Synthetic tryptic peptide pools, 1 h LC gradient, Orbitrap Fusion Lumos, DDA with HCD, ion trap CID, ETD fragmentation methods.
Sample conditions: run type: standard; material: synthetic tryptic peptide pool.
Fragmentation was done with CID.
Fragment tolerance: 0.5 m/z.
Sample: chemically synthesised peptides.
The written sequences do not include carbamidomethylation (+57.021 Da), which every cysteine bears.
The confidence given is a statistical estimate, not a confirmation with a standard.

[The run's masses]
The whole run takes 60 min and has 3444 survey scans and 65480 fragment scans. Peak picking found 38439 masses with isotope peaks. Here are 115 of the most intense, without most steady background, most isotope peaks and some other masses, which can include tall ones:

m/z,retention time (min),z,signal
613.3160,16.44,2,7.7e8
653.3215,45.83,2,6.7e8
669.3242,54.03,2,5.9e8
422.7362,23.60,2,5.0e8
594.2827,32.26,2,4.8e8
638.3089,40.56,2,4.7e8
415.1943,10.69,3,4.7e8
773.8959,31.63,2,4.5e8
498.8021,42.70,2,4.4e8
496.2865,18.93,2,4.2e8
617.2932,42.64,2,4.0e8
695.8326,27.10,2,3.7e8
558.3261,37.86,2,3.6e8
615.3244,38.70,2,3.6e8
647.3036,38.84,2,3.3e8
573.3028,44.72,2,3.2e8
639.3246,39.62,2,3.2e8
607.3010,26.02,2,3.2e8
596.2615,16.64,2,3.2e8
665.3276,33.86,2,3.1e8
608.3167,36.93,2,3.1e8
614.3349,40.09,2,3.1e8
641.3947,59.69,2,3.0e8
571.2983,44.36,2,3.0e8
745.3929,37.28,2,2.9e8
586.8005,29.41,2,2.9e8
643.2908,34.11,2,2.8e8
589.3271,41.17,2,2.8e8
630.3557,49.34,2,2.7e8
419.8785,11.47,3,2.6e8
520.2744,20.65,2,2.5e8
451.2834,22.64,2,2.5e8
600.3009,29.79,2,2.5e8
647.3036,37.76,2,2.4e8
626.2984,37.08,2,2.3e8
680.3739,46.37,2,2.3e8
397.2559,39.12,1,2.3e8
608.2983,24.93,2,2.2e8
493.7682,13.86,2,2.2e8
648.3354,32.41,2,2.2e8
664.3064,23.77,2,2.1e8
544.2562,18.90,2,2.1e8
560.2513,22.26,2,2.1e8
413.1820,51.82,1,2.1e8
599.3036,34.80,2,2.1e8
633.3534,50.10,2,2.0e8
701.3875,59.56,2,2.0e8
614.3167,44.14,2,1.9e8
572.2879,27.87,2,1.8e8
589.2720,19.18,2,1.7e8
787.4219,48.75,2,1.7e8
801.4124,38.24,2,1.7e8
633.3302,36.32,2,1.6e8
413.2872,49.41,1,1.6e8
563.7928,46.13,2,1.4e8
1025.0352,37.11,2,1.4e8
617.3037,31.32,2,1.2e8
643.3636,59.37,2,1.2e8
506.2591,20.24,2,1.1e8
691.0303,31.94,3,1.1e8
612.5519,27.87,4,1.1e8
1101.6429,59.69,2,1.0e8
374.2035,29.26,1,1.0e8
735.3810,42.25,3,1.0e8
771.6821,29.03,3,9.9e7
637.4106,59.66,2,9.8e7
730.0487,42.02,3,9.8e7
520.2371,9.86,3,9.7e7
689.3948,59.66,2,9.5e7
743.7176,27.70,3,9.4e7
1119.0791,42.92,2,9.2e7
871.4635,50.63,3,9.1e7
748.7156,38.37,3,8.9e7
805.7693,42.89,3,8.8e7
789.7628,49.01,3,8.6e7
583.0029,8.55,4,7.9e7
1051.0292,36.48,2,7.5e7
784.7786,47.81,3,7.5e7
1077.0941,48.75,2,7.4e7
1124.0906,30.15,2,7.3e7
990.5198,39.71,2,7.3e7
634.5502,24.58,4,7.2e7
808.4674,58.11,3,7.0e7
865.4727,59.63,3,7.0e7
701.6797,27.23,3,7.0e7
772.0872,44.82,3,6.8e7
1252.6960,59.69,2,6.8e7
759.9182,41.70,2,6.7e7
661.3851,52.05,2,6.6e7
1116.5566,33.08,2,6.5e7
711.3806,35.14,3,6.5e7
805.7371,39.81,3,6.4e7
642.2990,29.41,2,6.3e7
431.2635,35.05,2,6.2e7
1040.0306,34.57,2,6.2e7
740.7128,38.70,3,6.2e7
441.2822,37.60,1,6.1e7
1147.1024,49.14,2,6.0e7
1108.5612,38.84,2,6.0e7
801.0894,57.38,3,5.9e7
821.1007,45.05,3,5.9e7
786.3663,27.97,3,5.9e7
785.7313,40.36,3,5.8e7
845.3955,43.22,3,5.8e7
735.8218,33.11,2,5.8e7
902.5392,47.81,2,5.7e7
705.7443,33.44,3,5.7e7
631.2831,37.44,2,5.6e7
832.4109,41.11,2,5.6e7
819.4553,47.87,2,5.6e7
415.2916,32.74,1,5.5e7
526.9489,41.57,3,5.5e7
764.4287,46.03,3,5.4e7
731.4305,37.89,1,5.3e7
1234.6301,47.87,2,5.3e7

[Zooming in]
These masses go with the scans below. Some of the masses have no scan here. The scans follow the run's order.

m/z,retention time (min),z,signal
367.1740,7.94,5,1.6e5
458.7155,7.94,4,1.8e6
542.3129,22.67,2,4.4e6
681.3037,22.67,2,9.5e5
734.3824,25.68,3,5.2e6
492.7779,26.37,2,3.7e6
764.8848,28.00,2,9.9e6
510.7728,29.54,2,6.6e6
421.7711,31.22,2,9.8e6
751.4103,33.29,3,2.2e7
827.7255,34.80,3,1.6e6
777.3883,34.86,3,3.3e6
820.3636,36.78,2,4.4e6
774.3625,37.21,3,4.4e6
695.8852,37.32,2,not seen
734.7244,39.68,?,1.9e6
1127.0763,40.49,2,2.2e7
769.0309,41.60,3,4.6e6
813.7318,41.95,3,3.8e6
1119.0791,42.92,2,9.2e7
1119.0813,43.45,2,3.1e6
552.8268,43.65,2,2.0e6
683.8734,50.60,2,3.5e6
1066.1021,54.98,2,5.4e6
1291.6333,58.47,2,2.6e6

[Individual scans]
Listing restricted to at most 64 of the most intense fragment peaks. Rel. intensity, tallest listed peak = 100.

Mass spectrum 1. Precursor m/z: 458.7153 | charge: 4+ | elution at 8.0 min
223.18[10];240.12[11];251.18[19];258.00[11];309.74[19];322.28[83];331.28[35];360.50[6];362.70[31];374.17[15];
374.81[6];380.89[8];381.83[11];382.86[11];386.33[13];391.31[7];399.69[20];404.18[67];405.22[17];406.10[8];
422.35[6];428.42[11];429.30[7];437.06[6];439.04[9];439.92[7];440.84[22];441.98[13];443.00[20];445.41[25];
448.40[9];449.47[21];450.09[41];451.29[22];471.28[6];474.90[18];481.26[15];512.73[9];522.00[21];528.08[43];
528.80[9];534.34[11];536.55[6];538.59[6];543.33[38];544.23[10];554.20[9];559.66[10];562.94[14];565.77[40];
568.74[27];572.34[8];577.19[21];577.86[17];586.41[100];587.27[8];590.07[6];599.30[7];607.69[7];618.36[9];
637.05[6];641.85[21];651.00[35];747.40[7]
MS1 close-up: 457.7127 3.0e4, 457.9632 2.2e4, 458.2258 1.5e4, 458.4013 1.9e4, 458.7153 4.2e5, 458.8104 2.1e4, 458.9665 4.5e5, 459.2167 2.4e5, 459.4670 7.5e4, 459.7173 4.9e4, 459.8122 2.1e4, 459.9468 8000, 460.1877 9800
Fragment annotation: 223.18 a2, 251.18 b2, 309.74 b5++, 331.28 y5++, 362.70 y9+++, 374.17 b6++, 404.18 y3, 405.22 y3 isotope, 443.00 b7++, 474.90 y8++, 481.26 b4, 522.00 b9++, 528.08 y13+++, 543.33 y9++, 565.77 y14+++, 586.41 b10++, 607.69 y10++, 618.36 b5, 651.00 b11++, 747.40 b6
Leading candidate: HLTEHEHGTEEKPCK
Certainty: firm

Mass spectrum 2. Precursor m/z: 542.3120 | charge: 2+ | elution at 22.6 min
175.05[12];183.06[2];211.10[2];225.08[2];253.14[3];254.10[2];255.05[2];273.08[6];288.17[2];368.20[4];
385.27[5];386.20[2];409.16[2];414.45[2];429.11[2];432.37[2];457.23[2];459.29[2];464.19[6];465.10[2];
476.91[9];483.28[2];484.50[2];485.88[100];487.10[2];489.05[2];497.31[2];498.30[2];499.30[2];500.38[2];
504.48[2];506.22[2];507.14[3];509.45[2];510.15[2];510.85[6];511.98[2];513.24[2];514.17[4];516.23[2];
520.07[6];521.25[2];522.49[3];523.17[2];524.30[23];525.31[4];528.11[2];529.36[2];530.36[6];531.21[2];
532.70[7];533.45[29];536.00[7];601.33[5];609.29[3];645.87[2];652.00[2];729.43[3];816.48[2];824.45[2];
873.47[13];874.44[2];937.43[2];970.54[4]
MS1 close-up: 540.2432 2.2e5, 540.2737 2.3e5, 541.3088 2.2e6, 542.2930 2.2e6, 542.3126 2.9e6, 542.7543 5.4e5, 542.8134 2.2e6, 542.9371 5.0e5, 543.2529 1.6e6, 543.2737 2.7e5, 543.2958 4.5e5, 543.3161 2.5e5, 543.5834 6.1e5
Fragment annotation: 476.91 y11-H2O++, 483.28 b5, 485.88 y11++, 530.36 y6, 531.21 y6 isotope, 533.45 precursor-H2O++, 601.33 y7, 729.43 y8, 873.47 y10, 874.44 y10 isotope, 970.54 y11
Leading candidate: IPGSQAAAAGLK
Certainty: firm

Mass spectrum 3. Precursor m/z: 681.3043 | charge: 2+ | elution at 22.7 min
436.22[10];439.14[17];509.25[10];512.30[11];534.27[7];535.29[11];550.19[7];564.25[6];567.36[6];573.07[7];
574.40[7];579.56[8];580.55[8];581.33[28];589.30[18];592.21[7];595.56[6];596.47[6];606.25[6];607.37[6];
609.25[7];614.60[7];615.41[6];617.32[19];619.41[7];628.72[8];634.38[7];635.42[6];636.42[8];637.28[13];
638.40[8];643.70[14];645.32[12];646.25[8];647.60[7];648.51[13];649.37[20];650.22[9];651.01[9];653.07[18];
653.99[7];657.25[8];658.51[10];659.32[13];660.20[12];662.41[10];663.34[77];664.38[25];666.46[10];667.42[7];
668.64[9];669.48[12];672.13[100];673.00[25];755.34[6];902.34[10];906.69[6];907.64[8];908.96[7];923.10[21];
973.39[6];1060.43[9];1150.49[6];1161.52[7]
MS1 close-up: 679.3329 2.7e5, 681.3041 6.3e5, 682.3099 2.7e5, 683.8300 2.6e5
Fragment annotation: 512.30 y4, 581.33 y10++, 589.30 b6-H2O, 607.37 b6, 672.13 precursor-H2O++, 755.34 y6, 902.34 y7, 973.39 y8, 1060.43 y9, 1161.52 y10
Leading candidate: SITSAM(+15.99)NELQHD
Certainty: firm

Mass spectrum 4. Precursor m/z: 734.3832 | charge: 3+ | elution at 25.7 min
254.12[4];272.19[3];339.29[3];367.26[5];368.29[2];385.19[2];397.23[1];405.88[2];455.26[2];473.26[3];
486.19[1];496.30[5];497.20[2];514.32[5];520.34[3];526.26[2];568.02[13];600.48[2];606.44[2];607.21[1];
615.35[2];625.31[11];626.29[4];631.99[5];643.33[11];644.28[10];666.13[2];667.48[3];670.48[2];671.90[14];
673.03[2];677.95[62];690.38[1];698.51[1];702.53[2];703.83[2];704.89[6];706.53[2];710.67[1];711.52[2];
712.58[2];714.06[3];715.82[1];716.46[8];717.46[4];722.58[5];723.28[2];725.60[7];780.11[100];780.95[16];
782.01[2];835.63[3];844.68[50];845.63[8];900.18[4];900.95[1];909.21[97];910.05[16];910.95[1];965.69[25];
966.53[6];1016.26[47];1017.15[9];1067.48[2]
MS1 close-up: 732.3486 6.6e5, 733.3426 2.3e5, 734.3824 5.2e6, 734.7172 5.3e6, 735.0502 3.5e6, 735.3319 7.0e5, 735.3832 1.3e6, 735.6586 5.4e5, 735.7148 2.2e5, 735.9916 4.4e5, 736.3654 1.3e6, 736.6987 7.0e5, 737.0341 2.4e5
Fragment annotation: 254.12 b3-H2O, 272.19 b3, 367.26 b4-H2O, 368.29 b4-H2O isotope, 496.30 b5-H2O, 497.20 b5-H2O isotope, 514.32 b5, 568.02 y9++, 625.31 b6-H2O, 626.29 b6-H2O isotope, 631.99 y10++, 643.33 b6, 667.48 y11++, 671.90 y17-H2O+++, 677.95 y17+++, 780.11 y13++, 844.68 y14++, 909.21 y15++, 965.69 y16++, 1016.26 y17++, 1067.48 b10
Leading candidate: AVTIEEPQAQPQVSQTRYR
Certainty: firm

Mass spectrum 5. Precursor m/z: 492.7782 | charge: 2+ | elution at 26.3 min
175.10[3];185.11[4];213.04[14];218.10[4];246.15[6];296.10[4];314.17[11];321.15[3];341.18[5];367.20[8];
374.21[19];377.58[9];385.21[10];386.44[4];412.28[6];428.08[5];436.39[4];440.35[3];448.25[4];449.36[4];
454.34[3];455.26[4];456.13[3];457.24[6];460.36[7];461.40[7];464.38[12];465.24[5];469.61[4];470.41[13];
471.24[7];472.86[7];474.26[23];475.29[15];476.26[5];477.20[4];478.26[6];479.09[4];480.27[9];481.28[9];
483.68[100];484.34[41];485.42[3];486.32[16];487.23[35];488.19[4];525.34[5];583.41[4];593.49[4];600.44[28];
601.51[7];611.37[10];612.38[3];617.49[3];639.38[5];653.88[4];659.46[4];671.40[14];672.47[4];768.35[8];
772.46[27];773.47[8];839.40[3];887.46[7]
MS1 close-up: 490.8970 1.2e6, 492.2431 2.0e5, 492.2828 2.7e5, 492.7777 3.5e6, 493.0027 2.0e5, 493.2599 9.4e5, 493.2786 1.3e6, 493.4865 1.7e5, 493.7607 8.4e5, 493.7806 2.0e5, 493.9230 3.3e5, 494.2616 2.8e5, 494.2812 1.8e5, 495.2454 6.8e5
Fragment annotation: 175.10 y1, 185.11 a2, 213.04 b2, 246.15 y2, 296.10 b3-H2O, 314.17 b3, 367.20 b4-H2O, 374.21 y3, 385.21 b4, 480.27 b5-H2O, 483.68 precursor-H2O++, 487.23 y4, 488.19 y4 isotope, 600.44 y5, 601.51 y5 isotope, 611.37 b6, 612.38 b6 isotope, 671.40 y6, 672.47 y6 isotope, 772.46 y7, 773.47 y7 isotope, 887.46 y8
Leading candidate: PDTALLQAR
Certainty: firm

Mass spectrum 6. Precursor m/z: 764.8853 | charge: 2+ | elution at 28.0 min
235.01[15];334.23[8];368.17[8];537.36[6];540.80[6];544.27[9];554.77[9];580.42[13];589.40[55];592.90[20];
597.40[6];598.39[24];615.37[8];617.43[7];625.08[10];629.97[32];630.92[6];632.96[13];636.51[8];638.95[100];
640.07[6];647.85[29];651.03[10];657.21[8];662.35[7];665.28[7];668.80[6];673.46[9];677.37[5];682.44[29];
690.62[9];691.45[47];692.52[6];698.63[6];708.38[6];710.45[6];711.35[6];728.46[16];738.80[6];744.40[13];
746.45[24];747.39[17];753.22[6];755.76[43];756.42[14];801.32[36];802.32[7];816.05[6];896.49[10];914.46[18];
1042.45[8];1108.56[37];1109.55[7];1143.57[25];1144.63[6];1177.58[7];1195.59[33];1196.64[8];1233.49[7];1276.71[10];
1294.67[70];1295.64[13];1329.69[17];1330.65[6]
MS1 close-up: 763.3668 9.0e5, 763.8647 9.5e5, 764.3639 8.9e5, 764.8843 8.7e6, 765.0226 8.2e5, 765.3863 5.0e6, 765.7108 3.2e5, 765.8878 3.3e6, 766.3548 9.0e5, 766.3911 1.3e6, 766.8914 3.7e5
Fragment annotation: 235.01 y2, 334.23 y3, 368.17 b4-H2O, 554.77 b11++, 597.40 b6-H2O, 598.39 b12++ or b6-NH3, 615.37 b6, 647.85 b13++, 657.21 y6, 665.28 y13++, 691.45 b14++, 710.45 b7-H2O, 711.35 b7-NH3, 728.46 b7, 744.40 y7, 755.76 precursor-H2O++, 801.32 y8, 802.32 y8 isotope, 896.49 y9-H2O, 914.46 y9, 1042.45 y10, 1108.56 b11, 1109.55 b11 isotope, 1143.57 y11, 1144.63 y11 isotope, 1177.58 b12-H2O, 1195.59 b12, 1196.64 b12 isotope, 1276.71 b13-H2O, 1294.67 b13, 1295.64 b13 isotope, 1329.69 y13, 1330.65 y13 isotope
Leading candidate: AQSVTQLGSHVSVSE
Certainty: firm

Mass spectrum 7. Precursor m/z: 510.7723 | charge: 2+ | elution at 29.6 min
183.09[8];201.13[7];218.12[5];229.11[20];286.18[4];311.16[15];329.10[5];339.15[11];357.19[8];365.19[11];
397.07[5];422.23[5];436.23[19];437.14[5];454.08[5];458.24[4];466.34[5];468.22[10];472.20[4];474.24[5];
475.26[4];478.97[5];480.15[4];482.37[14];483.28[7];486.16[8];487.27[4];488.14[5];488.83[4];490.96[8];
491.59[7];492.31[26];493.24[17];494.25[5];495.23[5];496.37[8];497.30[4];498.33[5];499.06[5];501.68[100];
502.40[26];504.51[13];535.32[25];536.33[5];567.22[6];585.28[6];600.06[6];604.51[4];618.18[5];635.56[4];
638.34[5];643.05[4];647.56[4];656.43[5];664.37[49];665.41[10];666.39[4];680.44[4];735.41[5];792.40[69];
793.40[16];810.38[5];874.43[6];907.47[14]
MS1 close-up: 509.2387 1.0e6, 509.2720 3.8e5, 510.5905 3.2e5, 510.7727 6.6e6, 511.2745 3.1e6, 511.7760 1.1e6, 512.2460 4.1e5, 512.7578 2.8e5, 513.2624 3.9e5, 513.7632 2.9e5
Fragment annotation: 218.12 y2, 229.11 b2, 286.18 b3, 329.10 a4, 339.15 b4-H2O, 357.19 b4, 365.19 y3, 436.23 y4, 437.14 y4 isotope, 458.24 a5, 468.22 b5-H2O, 486.16 b5, 501.68 precursor-H2O++, 535.32 y5, 536.33 y5 isotope, 567.22 b6-H2O, 585.28 b6, 638.34 b7-H2O, 656.43 b7, 664.37 y6, 665.41 y6 isotope, 735.41 y7, 792.40 y8, 793.40 y8 isotope, 874.43 b9, 907.47 y9
Leading candidate: LDGAEVAFAK
Certainty: firm

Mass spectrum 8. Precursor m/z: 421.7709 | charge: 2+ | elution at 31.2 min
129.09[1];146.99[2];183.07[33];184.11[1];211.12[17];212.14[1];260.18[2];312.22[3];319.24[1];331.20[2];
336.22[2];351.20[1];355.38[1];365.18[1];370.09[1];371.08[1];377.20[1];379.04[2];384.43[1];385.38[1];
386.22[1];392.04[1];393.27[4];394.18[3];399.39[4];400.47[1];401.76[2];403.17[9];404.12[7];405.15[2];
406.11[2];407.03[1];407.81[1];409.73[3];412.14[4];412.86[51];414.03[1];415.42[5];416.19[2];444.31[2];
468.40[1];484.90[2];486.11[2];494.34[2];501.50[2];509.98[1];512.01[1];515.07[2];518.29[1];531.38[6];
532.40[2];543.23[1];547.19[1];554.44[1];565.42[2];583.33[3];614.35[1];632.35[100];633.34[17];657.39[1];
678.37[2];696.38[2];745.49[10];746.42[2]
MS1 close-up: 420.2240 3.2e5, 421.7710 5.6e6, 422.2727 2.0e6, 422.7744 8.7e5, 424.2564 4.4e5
Fragment annotation: 146.99 y1, 183.07 a2, 211.12 b2, 312.22 b3, 331.20 y3, 412.86 precursor-H2O++, 531.38 y5, 532.40 y5 isotope, 583.33 b6, 632.35 y6, 633.34 y6 isotope, 678.37 b7-H2O, 696.38 b7, 745.49 y7, 746.42 y7 isotope
Leading candidate: PITSIALK
Certainty: firm

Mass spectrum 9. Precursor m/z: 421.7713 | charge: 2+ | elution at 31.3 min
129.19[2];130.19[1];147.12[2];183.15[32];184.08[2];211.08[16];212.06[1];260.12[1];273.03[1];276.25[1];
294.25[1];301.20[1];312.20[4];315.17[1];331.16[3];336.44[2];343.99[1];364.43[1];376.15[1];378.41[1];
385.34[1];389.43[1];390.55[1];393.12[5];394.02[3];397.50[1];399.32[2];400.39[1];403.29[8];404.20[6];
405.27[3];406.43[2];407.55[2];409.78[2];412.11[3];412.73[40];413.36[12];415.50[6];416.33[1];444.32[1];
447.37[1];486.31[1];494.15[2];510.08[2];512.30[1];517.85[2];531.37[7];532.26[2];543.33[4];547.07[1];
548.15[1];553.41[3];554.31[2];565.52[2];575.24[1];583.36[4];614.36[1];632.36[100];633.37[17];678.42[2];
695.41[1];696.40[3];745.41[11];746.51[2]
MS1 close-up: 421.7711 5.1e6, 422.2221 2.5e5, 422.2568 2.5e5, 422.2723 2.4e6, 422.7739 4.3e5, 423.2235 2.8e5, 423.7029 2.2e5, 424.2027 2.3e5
Same precursor as scan 8 and at about the same time. Shared peaks include scan 8's b3, b6, b7, y1, y3, y5, y6 and y7.
Fragment annotation: 147.12 y1, 183.15 a2, 211.08 b2, 312.20 b3, 331.16 y3, 399.32 b4, 412.73 precursor-H2O++, 531.37 y5, 532.26 y5 isotope, 583.36 b6, 632.36 y6, 633.37 y6 isotope, 696.40 b7, 745.41 y7, 746.51 y7 isotope
Leading candidate: PITSIALK
Certainty: firm

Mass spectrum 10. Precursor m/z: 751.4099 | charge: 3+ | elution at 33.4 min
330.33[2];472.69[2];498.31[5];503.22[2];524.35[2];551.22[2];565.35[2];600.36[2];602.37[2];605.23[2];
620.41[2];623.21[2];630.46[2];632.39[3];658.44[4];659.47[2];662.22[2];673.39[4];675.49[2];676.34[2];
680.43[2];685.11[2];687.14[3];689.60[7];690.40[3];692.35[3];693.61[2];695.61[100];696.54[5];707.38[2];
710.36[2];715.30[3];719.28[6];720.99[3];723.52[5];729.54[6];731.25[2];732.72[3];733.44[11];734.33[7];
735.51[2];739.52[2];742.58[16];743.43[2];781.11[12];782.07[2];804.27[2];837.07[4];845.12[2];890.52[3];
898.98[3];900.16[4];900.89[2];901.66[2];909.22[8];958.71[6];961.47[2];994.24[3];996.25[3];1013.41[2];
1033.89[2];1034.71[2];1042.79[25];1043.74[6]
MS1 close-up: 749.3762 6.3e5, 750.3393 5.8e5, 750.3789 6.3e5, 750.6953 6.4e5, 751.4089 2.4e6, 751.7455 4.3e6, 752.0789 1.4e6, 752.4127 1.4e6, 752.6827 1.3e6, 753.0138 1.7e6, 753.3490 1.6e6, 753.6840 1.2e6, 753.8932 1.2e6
Fragment annotation: 692.35 b7, 695.61 y19+++, 781.11 y14++, 845.12 y15++, 890.52 y8, 909.22 y16++, 958.71 y17++, 961.47 y9, 994.24 y18++, 996.25 b19++, 1042.79 y19++
Leading candidate: PAPAVQQPFINKASNSVLQSR
Certainty: firm

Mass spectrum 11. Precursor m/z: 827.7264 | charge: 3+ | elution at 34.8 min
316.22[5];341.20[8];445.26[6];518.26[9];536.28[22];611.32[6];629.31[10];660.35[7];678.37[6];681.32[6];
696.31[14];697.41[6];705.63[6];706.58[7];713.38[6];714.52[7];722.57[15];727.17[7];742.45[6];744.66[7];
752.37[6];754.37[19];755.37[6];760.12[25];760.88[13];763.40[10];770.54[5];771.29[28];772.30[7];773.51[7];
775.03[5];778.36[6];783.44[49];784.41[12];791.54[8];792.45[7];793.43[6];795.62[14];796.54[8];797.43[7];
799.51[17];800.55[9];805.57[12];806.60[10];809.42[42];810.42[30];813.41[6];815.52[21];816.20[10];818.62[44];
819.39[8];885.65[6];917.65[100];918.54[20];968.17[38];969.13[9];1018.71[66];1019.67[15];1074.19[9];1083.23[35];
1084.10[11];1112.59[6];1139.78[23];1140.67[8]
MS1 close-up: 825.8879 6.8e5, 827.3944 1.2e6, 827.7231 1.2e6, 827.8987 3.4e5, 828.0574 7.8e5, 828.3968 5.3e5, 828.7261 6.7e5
Fragment annotation: 316.22 b3, 445.26 b4, 518.26 a5, 611.32 y4, 629.31 b6-H2O, 722.57 y18+++, 760.12 y19+++ or b14-H2O++, 775.03 y12++, 809.42 y13-H2O++, 815.52 y6, 818.62 y13++, 917.65 y15++, 968.17 y16++, 1018.71 y17++, 1074.19 y18-H2O++, 1083.23 y18++, 1139.78 y19++
Leading candidate: MALETTPTSAFLHHQM(+15.99)GLCYR via the M+1 peak
Certainty: firm

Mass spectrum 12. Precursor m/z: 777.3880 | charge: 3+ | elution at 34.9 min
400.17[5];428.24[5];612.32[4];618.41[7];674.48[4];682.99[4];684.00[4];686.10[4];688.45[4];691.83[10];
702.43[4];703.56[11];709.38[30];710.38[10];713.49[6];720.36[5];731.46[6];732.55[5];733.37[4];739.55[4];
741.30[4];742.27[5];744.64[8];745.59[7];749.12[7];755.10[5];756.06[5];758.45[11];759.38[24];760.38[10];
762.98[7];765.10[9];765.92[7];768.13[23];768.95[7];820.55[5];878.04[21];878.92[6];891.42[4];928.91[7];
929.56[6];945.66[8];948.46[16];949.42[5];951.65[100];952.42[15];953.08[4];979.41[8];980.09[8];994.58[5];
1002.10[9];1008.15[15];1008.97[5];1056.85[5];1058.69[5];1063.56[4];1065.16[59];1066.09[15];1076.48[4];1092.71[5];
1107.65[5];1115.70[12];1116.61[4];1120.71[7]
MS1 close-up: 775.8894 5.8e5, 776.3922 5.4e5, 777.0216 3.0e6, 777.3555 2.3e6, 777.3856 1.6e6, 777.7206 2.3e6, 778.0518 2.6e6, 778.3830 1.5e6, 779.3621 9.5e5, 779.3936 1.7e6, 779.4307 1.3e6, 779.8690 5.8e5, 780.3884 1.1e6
Fragment annotation: 612.32 y10++, 618.41 y5, 691.83 b12++, 703.56 b7 or y18-H2O+++, 709.38 y18+++, 720.36 b13++, 731.46 y6, 891.42 y7, 928.91 y15++, 948.46 y8, 949.42 y8 isotope, 979.41 y16++, 994.58 b17++, 1063.56 y18++, 1076.48 y9, 1107.65 b10
Leading candidate: FGPATTQKEFFQGCIM(+15.99)QPVK
Certainty: good

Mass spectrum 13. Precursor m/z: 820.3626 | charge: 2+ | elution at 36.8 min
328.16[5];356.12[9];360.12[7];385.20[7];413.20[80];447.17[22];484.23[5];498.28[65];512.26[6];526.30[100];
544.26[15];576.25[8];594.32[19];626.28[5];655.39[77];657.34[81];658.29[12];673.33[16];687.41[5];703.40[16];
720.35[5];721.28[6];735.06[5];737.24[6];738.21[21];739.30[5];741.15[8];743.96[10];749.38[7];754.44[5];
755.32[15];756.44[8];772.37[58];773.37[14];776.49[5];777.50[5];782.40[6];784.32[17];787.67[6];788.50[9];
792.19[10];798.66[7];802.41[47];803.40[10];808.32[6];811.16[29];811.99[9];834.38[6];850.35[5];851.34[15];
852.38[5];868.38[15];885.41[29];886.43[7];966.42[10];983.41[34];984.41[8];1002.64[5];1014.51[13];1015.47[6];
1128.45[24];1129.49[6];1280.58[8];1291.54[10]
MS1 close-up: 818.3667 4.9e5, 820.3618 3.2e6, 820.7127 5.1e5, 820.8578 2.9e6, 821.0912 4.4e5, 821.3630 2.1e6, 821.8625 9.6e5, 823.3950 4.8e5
Fragment annotation: 360.12 y3, 484.23 a4, 512.26 b4, 626.28 b5, 657.34 y6, 658.29 y6 isotope, 703.40 y12++, 737.24 b6-H2O, 738.21 b6-NH3, 739.30 b6-NH3 isotope, 754.44 y7-H2O, 755.32 b6, 756.44 b6 isotope, 772.37 y7, 773.37 y7 isotope, 850.35 b7-H2O, 851.34 b7-NH3, 852.38 b7-NH3 isotope, 868.38 b7, 885.41 y8, 886.43 y8 isotope, 966.42 b8-NH3, 983.41 b8, 984.41 b8 isotope, 1014.51 y9, 1015.47 y9 isotope, 1128.45 y10, 1129.49 y10 isotope, 1280.58 b11, 1291.54 y11
Leading candidate: SFNYNEIDPSLGHM(+15.99)
Certainty: good

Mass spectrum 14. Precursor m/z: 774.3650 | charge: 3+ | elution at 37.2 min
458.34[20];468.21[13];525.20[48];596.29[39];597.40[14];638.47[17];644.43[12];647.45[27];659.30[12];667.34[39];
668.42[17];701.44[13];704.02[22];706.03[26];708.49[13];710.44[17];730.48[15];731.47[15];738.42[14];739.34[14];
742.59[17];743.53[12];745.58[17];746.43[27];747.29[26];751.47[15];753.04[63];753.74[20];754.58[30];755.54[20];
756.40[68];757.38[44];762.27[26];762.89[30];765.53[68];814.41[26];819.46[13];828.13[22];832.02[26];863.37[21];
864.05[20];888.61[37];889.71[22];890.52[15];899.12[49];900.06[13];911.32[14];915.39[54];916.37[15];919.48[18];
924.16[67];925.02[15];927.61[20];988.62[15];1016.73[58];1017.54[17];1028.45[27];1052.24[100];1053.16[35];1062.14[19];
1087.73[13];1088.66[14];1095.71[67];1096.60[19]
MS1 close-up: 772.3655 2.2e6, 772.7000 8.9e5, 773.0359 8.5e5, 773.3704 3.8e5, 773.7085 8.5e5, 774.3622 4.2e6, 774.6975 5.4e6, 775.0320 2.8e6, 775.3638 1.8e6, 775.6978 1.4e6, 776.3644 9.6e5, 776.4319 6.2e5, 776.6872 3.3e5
Fragment annotation: 468.21 y4, 525.20 y5, 596.29 y6, 597.40 y6 isotope, 647.45 b12++, 659.30 b7, 667.34 y7, 668.42 y7 isotope, 704.02 b13++, 706.03 y13++, 754.58 b14++, 814.41 y8, 828.13 b15++, 832.02 y15++, 863.37 b16++, 888.61 y16++, 899.12 b17++, 911.32 b9, 915.39 y9, 916.37 y9 isotope, 924.16 y17++, 927.61 b18++, 1016.73 y19++, 1028.45 y10, 1052.24 y20++, 1095.71 y21++
Leading candidate: MSAGQALDHPWVITM(+15.99)AAGSSM(+15.99)K
Certainty: firm

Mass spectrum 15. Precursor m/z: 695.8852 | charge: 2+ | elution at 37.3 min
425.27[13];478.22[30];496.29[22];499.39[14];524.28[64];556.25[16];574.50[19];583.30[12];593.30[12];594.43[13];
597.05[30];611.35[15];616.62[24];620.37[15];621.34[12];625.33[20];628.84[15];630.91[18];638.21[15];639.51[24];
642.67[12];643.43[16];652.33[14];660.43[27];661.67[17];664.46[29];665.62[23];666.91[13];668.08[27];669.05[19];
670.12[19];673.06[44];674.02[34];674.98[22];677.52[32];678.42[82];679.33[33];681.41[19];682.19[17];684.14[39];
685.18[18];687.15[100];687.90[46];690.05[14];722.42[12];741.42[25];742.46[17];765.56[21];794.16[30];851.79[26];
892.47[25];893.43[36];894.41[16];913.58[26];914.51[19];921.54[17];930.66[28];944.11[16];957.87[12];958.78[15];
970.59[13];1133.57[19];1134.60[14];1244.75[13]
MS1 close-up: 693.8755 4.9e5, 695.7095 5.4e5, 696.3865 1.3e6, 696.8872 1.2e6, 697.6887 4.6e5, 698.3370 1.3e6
Fragment annotation: 478.22 y4, 499.39 b4, 556.25 b5, 593.30 y5, 652.33 b6-NH3, 687.15 precursor-H2O++, 722.42 y6, 892.47 y8, 913.58 b8, 914.51 b8 isotope, 1133.57 y10, 1134.60 y10 isotope, 1244.75 b11
Leading candidate: KELQGLEDFIAK
Certainty: fair

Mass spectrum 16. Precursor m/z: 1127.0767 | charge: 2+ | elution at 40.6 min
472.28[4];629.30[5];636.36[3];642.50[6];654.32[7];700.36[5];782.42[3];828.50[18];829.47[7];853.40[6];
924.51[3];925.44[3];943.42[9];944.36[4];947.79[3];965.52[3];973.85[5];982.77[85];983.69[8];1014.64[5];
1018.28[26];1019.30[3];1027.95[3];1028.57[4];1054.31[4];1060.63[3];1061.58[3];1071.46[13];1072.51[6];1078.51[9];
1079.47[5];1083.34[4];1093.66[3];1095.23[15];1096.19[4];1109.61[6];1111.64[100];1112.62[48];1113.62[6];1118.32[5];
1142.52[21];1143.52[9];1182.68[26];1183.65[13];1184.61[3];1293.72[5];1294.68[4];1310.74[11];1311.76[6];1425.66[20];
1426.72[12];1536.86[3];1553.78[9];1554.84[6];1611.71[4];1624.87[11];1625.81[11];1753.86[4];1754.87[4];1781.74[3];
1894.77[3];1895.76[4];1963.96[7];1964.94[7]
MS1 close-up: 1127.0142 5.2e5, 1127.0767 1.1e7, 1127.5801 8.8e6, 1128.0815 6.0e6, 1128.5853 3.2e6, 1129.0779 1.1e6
Fragment annotation: 629.30 b6, 642.50 y6, 700.36 b7, 828.50 y8, 829.47 y8 isotope, 925.44 b9-H2O, 943.42 b9, 944.36 b9 isotope, 982.77 y19++, 1014.64 y10, 1018.28 y20++, 1071.46 b10, 1072.51 b10 isotope, 1093.66 y11-H2O, 1111.64 y11, 1112.62 y11 isotope, 1142.52 b11, 1143.52 b11 isotope, 1182.68 y12, 1183.65 y12 isotope, 1293.72 y13-NH3, 1294.68 y13-NH3 isotope, 1310.74 y13, 1311.76 y13 isotope, 1425.66 b14 or y14, 1536.86 y15-NH3, 1553.78 y15, 1554.84 y15 isotope, 1611.71 b16, 1624.87 y16, 1625.81 y16 isotope, 1753.86 y17, 1754.87 y17 isotope, 1781.74 b18, 1894.77 b19, 1895.76 b19 isotope, 1963.96 y19, 1964.94 y19 isotope
Leading candidate: M(+15.99)AAPLEAQDQAPGEGEGLLIVK
Certainty: firm

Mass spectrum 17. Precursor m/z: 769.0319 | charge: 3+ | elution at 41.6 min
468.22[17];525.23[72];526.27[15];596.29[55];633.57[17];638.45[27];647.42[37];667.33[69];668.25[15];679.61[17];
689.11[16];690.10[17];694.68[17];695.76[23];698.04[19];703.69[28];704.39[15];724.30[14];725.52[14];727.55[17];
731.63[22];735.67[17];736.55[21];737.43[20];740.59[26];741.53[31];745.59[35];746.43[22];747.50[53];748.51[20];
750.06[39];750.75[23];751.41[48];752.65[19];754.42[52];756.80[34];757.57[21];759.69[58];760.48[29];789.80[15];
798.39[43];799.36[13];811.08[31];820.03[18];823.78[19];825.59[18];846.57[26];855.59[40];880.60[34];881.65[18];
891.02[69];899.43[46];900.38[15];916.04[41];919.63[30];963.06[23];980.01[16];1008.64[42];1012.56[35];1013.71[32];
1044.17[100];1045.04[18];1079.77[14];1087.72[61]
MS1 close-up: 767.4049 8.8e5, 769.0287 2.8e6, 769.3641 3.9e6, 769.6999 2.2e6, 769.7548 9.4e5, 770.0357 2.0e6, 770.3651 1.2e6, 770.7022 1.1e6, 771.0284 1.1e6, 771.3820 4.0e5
Compared with scan 14, this peptide measures about 16.00 Da lighter. The peaks in common include scan 14's b12++, b14++, y4, y5, y6 and y7. Shifted by that mass, divided by the ion's charge: that scan's b15++ to 820.03, b16++ to 855.59, b17++ to 891.02, b18++ to 919.63, y8 to 798.39.
Fragment annotation: 468.22 y4, 525.23 y5, 526.27 y5 isotope, 596.29 y6, 638.45 b12-H2O++, 647.42 b12++, 667.33 y7, 668.25 y7 isotope, 698.04 y13++, 754.42 b14++, 798.39 y8, 799.36 y8 isotope, 820.03 b15++, 846.57 b16-H2O++, 855.59 b16++, 880.60 y16++, 891.02 b17++, 899.43 y9, 900.38 y9 isotope, 916.04 y17++, 919.63 b18++, 963.06 b19++, 980.01 y18++, 1008.64 y19++, 1012.56 y10, 1044.17 y20++, 1087.72 y21++
Leading candidate: MSAGQALDHPWVITMAAGSSM(+15.99)K
Certainty: firm

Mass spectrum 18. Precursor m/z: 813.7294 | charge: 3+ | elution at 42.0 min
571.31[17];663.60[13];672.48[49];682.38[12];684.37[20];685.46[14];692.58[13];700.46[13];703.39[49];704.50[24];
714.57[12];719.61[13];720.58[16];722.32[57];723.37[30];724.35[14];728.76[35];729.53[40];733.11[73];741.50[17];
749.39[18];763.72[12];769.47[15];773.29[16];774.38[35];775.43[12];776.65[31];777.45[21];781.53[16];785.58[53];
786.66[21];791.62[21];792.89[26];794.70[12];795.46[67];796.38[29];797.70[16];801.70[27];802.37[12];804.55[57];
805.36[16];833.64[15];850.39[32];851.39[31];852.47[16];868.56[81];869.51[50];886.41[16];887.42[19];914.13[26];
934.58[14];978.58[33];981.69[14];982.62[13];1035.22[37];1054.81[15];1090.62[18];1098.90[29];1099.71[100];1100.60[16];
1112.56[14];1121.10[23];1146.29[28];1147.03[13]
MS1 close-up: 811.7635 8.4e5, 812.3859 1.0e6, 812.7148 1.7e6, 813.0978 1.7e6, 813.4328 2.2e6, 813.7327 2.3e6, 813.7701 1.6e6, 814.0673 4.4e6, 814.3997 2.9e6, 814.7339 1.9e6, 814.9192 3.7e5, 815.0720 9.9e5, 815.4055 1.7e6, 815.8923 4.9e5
Fragment annotation: 703.39 y6, 704.50 y6 isotope, 719.61 b12++, 774.38 y7, 775.43 y7 isotope, 792.89 y14++, 833.64 b14++, 887.42 y8, 914.13 y16++, 978.58 y17++, 1035.22 y18++, 1099.71 y19++
Leading candidate: LQELEELNMHLSDIAPNDTTR
Certainty: firm

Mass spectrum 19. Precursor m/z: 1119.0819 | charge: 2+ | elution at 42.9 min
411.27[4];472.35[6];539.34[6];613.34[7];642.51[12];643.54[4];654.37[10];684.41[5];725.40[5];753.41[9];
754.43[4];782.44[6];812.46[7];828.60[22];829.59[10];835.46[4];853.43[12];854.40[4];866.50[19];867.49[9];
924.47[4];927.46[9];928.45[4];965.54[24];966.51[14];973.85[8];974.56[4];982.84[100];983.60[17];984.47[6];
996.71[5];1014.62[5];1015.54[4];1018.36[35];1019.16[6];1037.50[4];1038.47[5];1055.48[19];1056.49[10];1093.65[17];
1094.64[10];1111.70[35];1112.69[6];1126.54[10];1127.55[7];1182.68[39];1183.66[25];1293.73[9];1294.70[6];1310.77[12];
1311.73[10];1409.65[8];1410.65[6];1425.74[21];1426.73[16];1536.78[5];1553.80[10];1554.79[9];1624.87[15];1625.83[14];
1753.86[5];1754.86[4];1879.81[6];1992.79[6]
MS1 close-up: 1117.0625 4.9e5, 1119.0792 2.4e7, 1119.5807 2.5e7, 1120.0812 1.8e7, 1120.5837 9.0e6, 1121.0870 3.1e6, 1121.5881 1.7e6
Compared with scan 16, this peptide measures about 15.99 Da lighter. Shared peaks include that scan's y11, y12, y13, y15, y16, y17, y19++ and y20++. Moved by the same mass: scan 16's b6 to 613.34, b7 to 684.41, b9 to 927.46, b10 to 1055.48, b11 to 1126.54.
Fragment annotation: 472.35 y4, 613.34 b6, 642.51 y6, 643.54 y6 isotope, 684.41 b7, 753.41 y7-H2O, 812.46 b8, 828.60 y8, 829.59 y8 isotope, 927.46 b9, 928.45 b9 isotope, 982.84 y19++, 1014.62 y10, 1015.54 y10 isotope, 1018.36 y20++, 1037.50 b10-H2O, 1038.47 b10-NH3, 1055.48 b10, 1056.49 b10 isotope, 1093.65 y11-H2O, 1111.70 y11, 1112.69 y11 isotope, 1126.54 b11, 1127.55 b11 isotope, 1182.68 y12, 1183.66 y12 isotope, 1293.73 y13-NH3, 1294.70 y13-NH3 isotope, 1310.77 y13, 1311.73 y13 isotope, 1409.65 b14, 1410.65 b14 isotope, 1425.74 y14, 1426.73 y14 isotope, 1536.78 y15-NH3, 1553.80 y15, 1554.79 y15 isotope, 1624.87 y16, 1625.83 y16 isotope, 1753.86 y17, 1754.86 y17 isotope
Leading candidate: MAAPLEAQDQAPGEGEGLLIVK
Certainty: firm

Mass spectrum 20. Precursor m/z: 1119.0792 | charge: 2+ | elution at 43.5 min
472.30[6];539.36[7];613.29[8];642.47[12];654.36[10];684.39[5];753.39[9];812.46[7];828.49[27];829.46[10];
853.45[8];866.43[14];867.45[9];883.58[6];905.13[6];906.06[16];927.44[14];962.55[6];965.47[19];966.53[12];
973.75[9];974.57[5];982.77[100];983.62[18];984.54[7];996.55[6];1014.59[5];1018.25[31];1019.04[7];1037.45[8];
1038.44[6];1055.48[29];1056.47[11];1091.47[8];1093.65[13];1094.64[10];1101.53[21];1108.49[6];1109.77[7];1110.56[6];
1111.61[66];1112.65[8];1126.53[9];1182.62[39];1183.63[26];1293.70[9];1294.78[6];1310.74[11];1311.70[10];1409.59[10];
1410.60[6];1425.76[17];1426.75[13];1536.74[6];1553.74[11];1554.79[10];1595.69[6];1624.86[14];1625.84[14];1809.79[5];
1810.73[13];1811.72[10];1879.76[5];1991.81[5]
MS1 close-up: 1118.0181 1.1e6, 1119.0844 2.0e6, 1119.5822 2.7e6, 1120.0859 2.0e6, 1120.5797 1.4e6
The same precursor as scan 19. The peaks in common include that scan's y11, y12, y13, y14, y15, y16, y19++ and y20++.
Fragment annotation: 472.30 y4, 613.29 b6, 642.47 y6, 684.39 b7, 753.39 y7-H2O, 812.46 b8, 828.49 y8, 829.46 y8 isotope, 927.44 b9, 973.75 y19-H2O++, 982.77 y19++, 996.55 y10-H2O, 1014.59 y10, 1018.25 y20++, 1037.45 b10-H2O, 1055.48 b10, 1056.47 b10 isotope, 1093.65 y11-H2O, 1108.49 b11-H2O, 1111.61 y11, 1112.65 y11 isotope, 1126.53 b11, 1182.62 y12, 1183.63 y12 isotope, 1293.70 y13-NH3, 1294.78 y13-NH3 isotope, 1310.74 y13, 1311.70 y13 isotope, 1409.59 b14, 1410.60 b14 isotope, 1425.76 y14, 1426.75 y14 isotope, 1536.74 y15-NH3, 1553.74 y15, 1554.79 y15 isotope, 1595.69 b16, 1624.86 y16, 1625.84 y16 isotope
Leading candidate: MAAPLEAQDQAPGEGEGLLIVK
Certainty: firm

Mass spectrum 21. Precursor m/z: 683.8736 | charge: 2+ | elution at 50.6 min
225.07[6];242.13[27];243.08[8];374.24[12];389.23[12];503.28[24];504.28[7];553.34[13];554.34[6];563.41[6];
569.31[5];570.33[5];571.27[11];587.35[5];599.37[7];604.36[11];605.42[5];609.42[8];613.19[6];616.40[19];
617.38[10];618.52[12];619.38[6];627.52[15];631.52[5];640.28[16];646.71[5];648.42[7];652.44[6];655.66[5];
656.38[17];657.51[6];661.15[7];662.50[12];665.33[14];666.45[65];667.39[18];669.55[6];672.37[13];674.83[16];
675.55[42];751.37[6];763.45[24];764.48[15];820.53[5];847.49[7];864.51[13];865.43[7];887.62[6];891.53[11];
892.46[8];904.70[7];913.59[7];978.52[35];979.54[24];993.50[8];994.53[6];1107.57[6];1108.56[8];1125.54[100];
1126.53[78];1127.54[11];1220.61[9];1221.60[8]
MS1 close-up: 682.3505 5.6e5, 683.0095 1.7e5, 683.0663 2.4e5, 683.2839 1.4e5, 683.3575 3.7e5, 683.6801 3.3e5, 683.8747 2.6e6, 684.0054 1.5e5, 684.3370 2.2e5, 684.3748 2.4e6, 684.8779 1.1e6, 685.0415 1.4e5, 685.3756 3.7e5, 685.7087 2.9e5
Fragment annotation: 225.07 b2-NH3, 242.13 b2, 374.24 y3, 389.23 b3, 503.28 y4, 504.28 y4 isotope, 563.41 y9++, 587.35 b5-NH3, 599.37 y5-NH3, 604.36 b5, 605.42 b5 isotope, 616.40 y5, 617.38 y5 isotope, 618.52 y10-H2O++, 627.52 y10++, 674.83 precursor-H2O++, 751.37 b6, 763.45 y6, 764.48 y6 isotope, 847.49 b7-NH3, 864.51 b7, 865.43 b7 isotope, 891.53 y7, 892.46 y7 isotope, 978.52 y8, 979.54 y8 isotope, 993.50 b8, 994.53 b8 isotope, 1108.56 y9-NH3, 1125.54 y9, 1126.53 y9 isotope, 1220.61 b10, 1221.60 b10 isotope
Leading candidate: LQFSQFLENLK
Certainty: firm

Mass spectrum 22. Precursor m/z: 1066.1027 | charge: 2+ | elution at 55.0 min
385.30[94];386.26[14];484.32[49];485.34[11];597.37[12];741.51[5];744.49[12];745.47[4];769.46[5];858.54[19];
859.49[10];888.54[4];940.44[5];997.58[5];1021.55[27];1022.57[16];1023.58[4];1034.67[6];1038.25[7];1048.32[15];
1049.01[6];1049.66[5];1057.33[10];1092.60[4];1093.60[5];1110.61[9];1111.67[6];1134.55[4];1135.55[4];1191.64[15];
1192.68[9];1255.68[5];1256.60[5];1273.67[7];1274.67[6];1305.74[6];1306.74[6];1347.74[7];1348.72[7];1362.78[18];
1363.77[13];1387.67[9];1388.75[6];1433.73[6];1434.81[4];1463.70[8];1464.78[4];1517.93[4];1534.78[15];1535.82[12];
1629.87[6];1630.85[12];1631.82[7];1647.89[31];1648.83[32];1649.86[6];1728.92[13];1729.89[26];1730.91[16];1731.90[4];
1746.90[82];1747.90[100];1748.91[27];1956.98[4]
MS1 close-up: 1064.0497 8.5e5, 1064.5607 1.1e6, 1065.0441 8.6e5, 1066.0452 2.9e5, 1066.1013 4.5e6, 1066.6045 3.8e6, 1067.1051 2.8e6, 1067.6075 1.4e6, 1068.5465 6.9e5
Fragment annotation: 385.30 y3, 386.26 y3 isotope, 484.32 y4, 485.34 y4 isotope, 597.37 b6 or y5, 741.51 a8, 744.49 y6, 745.47 y6 isotope, 769.46 b8, 858.54 y7, 859.49 y7 isotope, 940.44 b10, 997.58 b11, 1021.55 y8, 1022.57 y8 isotope, 1057.33 precursor-H2O++, 1092.60 b12-H2O, 1093.60 b12-NH3, 1110.61 b12, 1111.67 b12 isotope, 1134.55 y9, 1191.64 y10, 1192.68 y10 isotope, 1255.68 b13-H2O, 1256.60 b13-NH3, 1273.67 b13, 1274.67 b13 isotope, 1305.74 y11, 1306.74 y11 isotope, 1362.78 y12, 1363.77 y12 isotope, 1387.67 b14, 1388.75 b14 isotope, 1433.73 y13, 1434.81 y13 isotope, 1534.78 b15 or y14, 1629.87 b16-H2O, 1630.85 b16-NH3, 1631.82 b16-NH3 isotope, 1647.89 b16, 1648.83 b16 isotope, 1728.92 b17-H2O, 1729.89 b17-NH3, 1730.91 b17-NH3 isotope, 1746.90 b17, 1747.90 b17 isotope, 1956.98 b19
Leading candidate: IIVAAETAGNGLYNFIVPLR
Certainty: firm

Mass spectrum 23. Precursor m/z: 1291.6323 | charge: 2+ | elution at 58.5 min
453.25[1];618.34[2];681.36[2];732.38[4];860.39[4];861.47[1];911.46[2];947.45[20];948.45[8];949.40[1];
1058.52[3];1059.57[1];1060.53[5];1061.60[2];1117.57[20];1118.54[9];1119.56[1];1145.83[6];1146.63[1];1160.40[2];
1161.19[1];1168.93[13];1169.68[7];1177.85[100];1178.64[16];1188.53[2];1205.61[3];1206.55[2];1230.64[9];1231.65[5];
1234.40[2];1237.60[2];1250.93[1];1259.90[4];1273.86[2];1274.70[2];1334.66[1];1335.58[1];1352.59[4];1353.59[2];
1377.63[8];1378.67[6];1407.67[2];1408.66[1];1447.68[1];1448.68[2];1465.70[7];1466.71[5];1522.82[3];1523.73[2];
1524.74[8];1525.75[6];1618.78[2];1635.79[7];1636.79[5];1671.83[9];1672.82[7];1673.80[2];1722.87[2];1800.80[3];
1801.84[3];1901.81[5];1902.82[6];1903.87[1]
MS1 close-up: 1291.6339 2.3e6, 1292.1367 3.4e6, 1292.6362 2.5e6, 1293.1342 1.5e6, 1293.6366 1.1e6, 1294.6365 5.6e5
Fragment annotation: 618.34 y5, 681.36 b6, 732.38 y6, 860.39 y7, 861.47 y7 isotope, 911.46 b8, 947.45 y8, 948.45 y8 isotope, 1058.52 b9, 1059.57 b9 isotope, 1060.53 y9, 1061.60 y9 isotope, 1117.57 y10, 1118.54 y10 isotope, 1168.93 y20-H2O++ or y20-NH3++, 1177.85 y20++, 1188.53 b10-NH3, 1205.61 b10, 1206.55 b10 isotope, 1230.64 y11, 1231.65 y11 isotope, 1335.58 b11-NH3, 1352.59 b11, 1353.59 b11 isotope, 1377.63 y12, 1378.67 y12 isotope, 1447.68 b12-H2O, 1448.68 b12-NH3, 1465.70 b12, 1466.71 b12 isotope, 1522.82 b13, 1523.73 b13 isotope, 1524.74 y13, 1525.75 y13 isotope, 1618.78 b14-NH3, 1635.79 b14, 1636.79 b14 isotope, 1671.83 y14, 1672.82 y14 isotope, 1722.87 b15, 1800.80 y15, 1801.84 y15 isotope, 1901.81 y16, 1902.82 y16 isotope
Leading candidate: DIPQNITEFFM(+15.99)LGLSQNSEVQR
Certainty: firm

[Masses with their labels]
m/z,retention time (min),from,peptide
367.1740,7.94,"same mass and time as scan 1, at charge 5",HLTEHEHGTEEKPCK
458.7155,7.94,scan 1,HLTEHEHGTEEKPCK
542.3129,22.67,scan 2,IPGSQAAAAGLK
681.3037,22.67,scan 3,SITSAM(+15.99)NELQHD
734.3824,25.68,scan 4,AVTIEEPQAQPQVSQTRYR
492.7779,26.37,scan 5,PDTALLQAR
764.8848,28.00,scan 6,AQSVTQLGSHVSVSE
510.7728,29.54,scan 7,LDGAEVAFAK
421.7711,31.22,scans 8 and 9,PITSIALK
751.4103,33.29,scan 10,PAPAVQQPFINKASNSVLQSR
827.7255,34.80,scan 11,MALETTPTSAFLHHQM(+15.99)GLCYR via the M+1 peak
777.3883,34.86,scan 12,FGPATTQKEFFQGCIM(+15.99)QPVK
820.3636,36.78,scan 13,SFNYNEIDPSLGHM(+15.99)
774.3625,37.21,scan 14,MSAGQALDHPWVITM(+15.99)AAGSSM(+15.99)K
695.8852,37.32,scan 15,KELQGLEDFIAK (uncertain)
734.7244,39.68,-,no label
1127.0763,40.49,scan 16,M(+15.99)AAPLEAQDQAPGEGEGLLIVK
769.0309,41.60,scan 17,MSAGQALDHPWVITMAAGSSM(+15.99)K
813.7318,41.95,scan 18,LQELEELNMHLSDIAPNDTTR
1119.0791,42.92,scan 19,MAAPLEAQDQAPGEGEGLLIVK
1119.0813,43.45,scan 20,MAAPLEAQDQAPGEGEGLLIVK
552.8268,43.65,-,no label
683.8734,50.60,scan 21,LQFSQFLENLK
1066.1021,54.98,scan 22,IIVAAETAGNGLYNFIVPLR
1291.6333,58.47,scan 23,DIPQNITEFFM(+15.99)LGLSQNSEVQR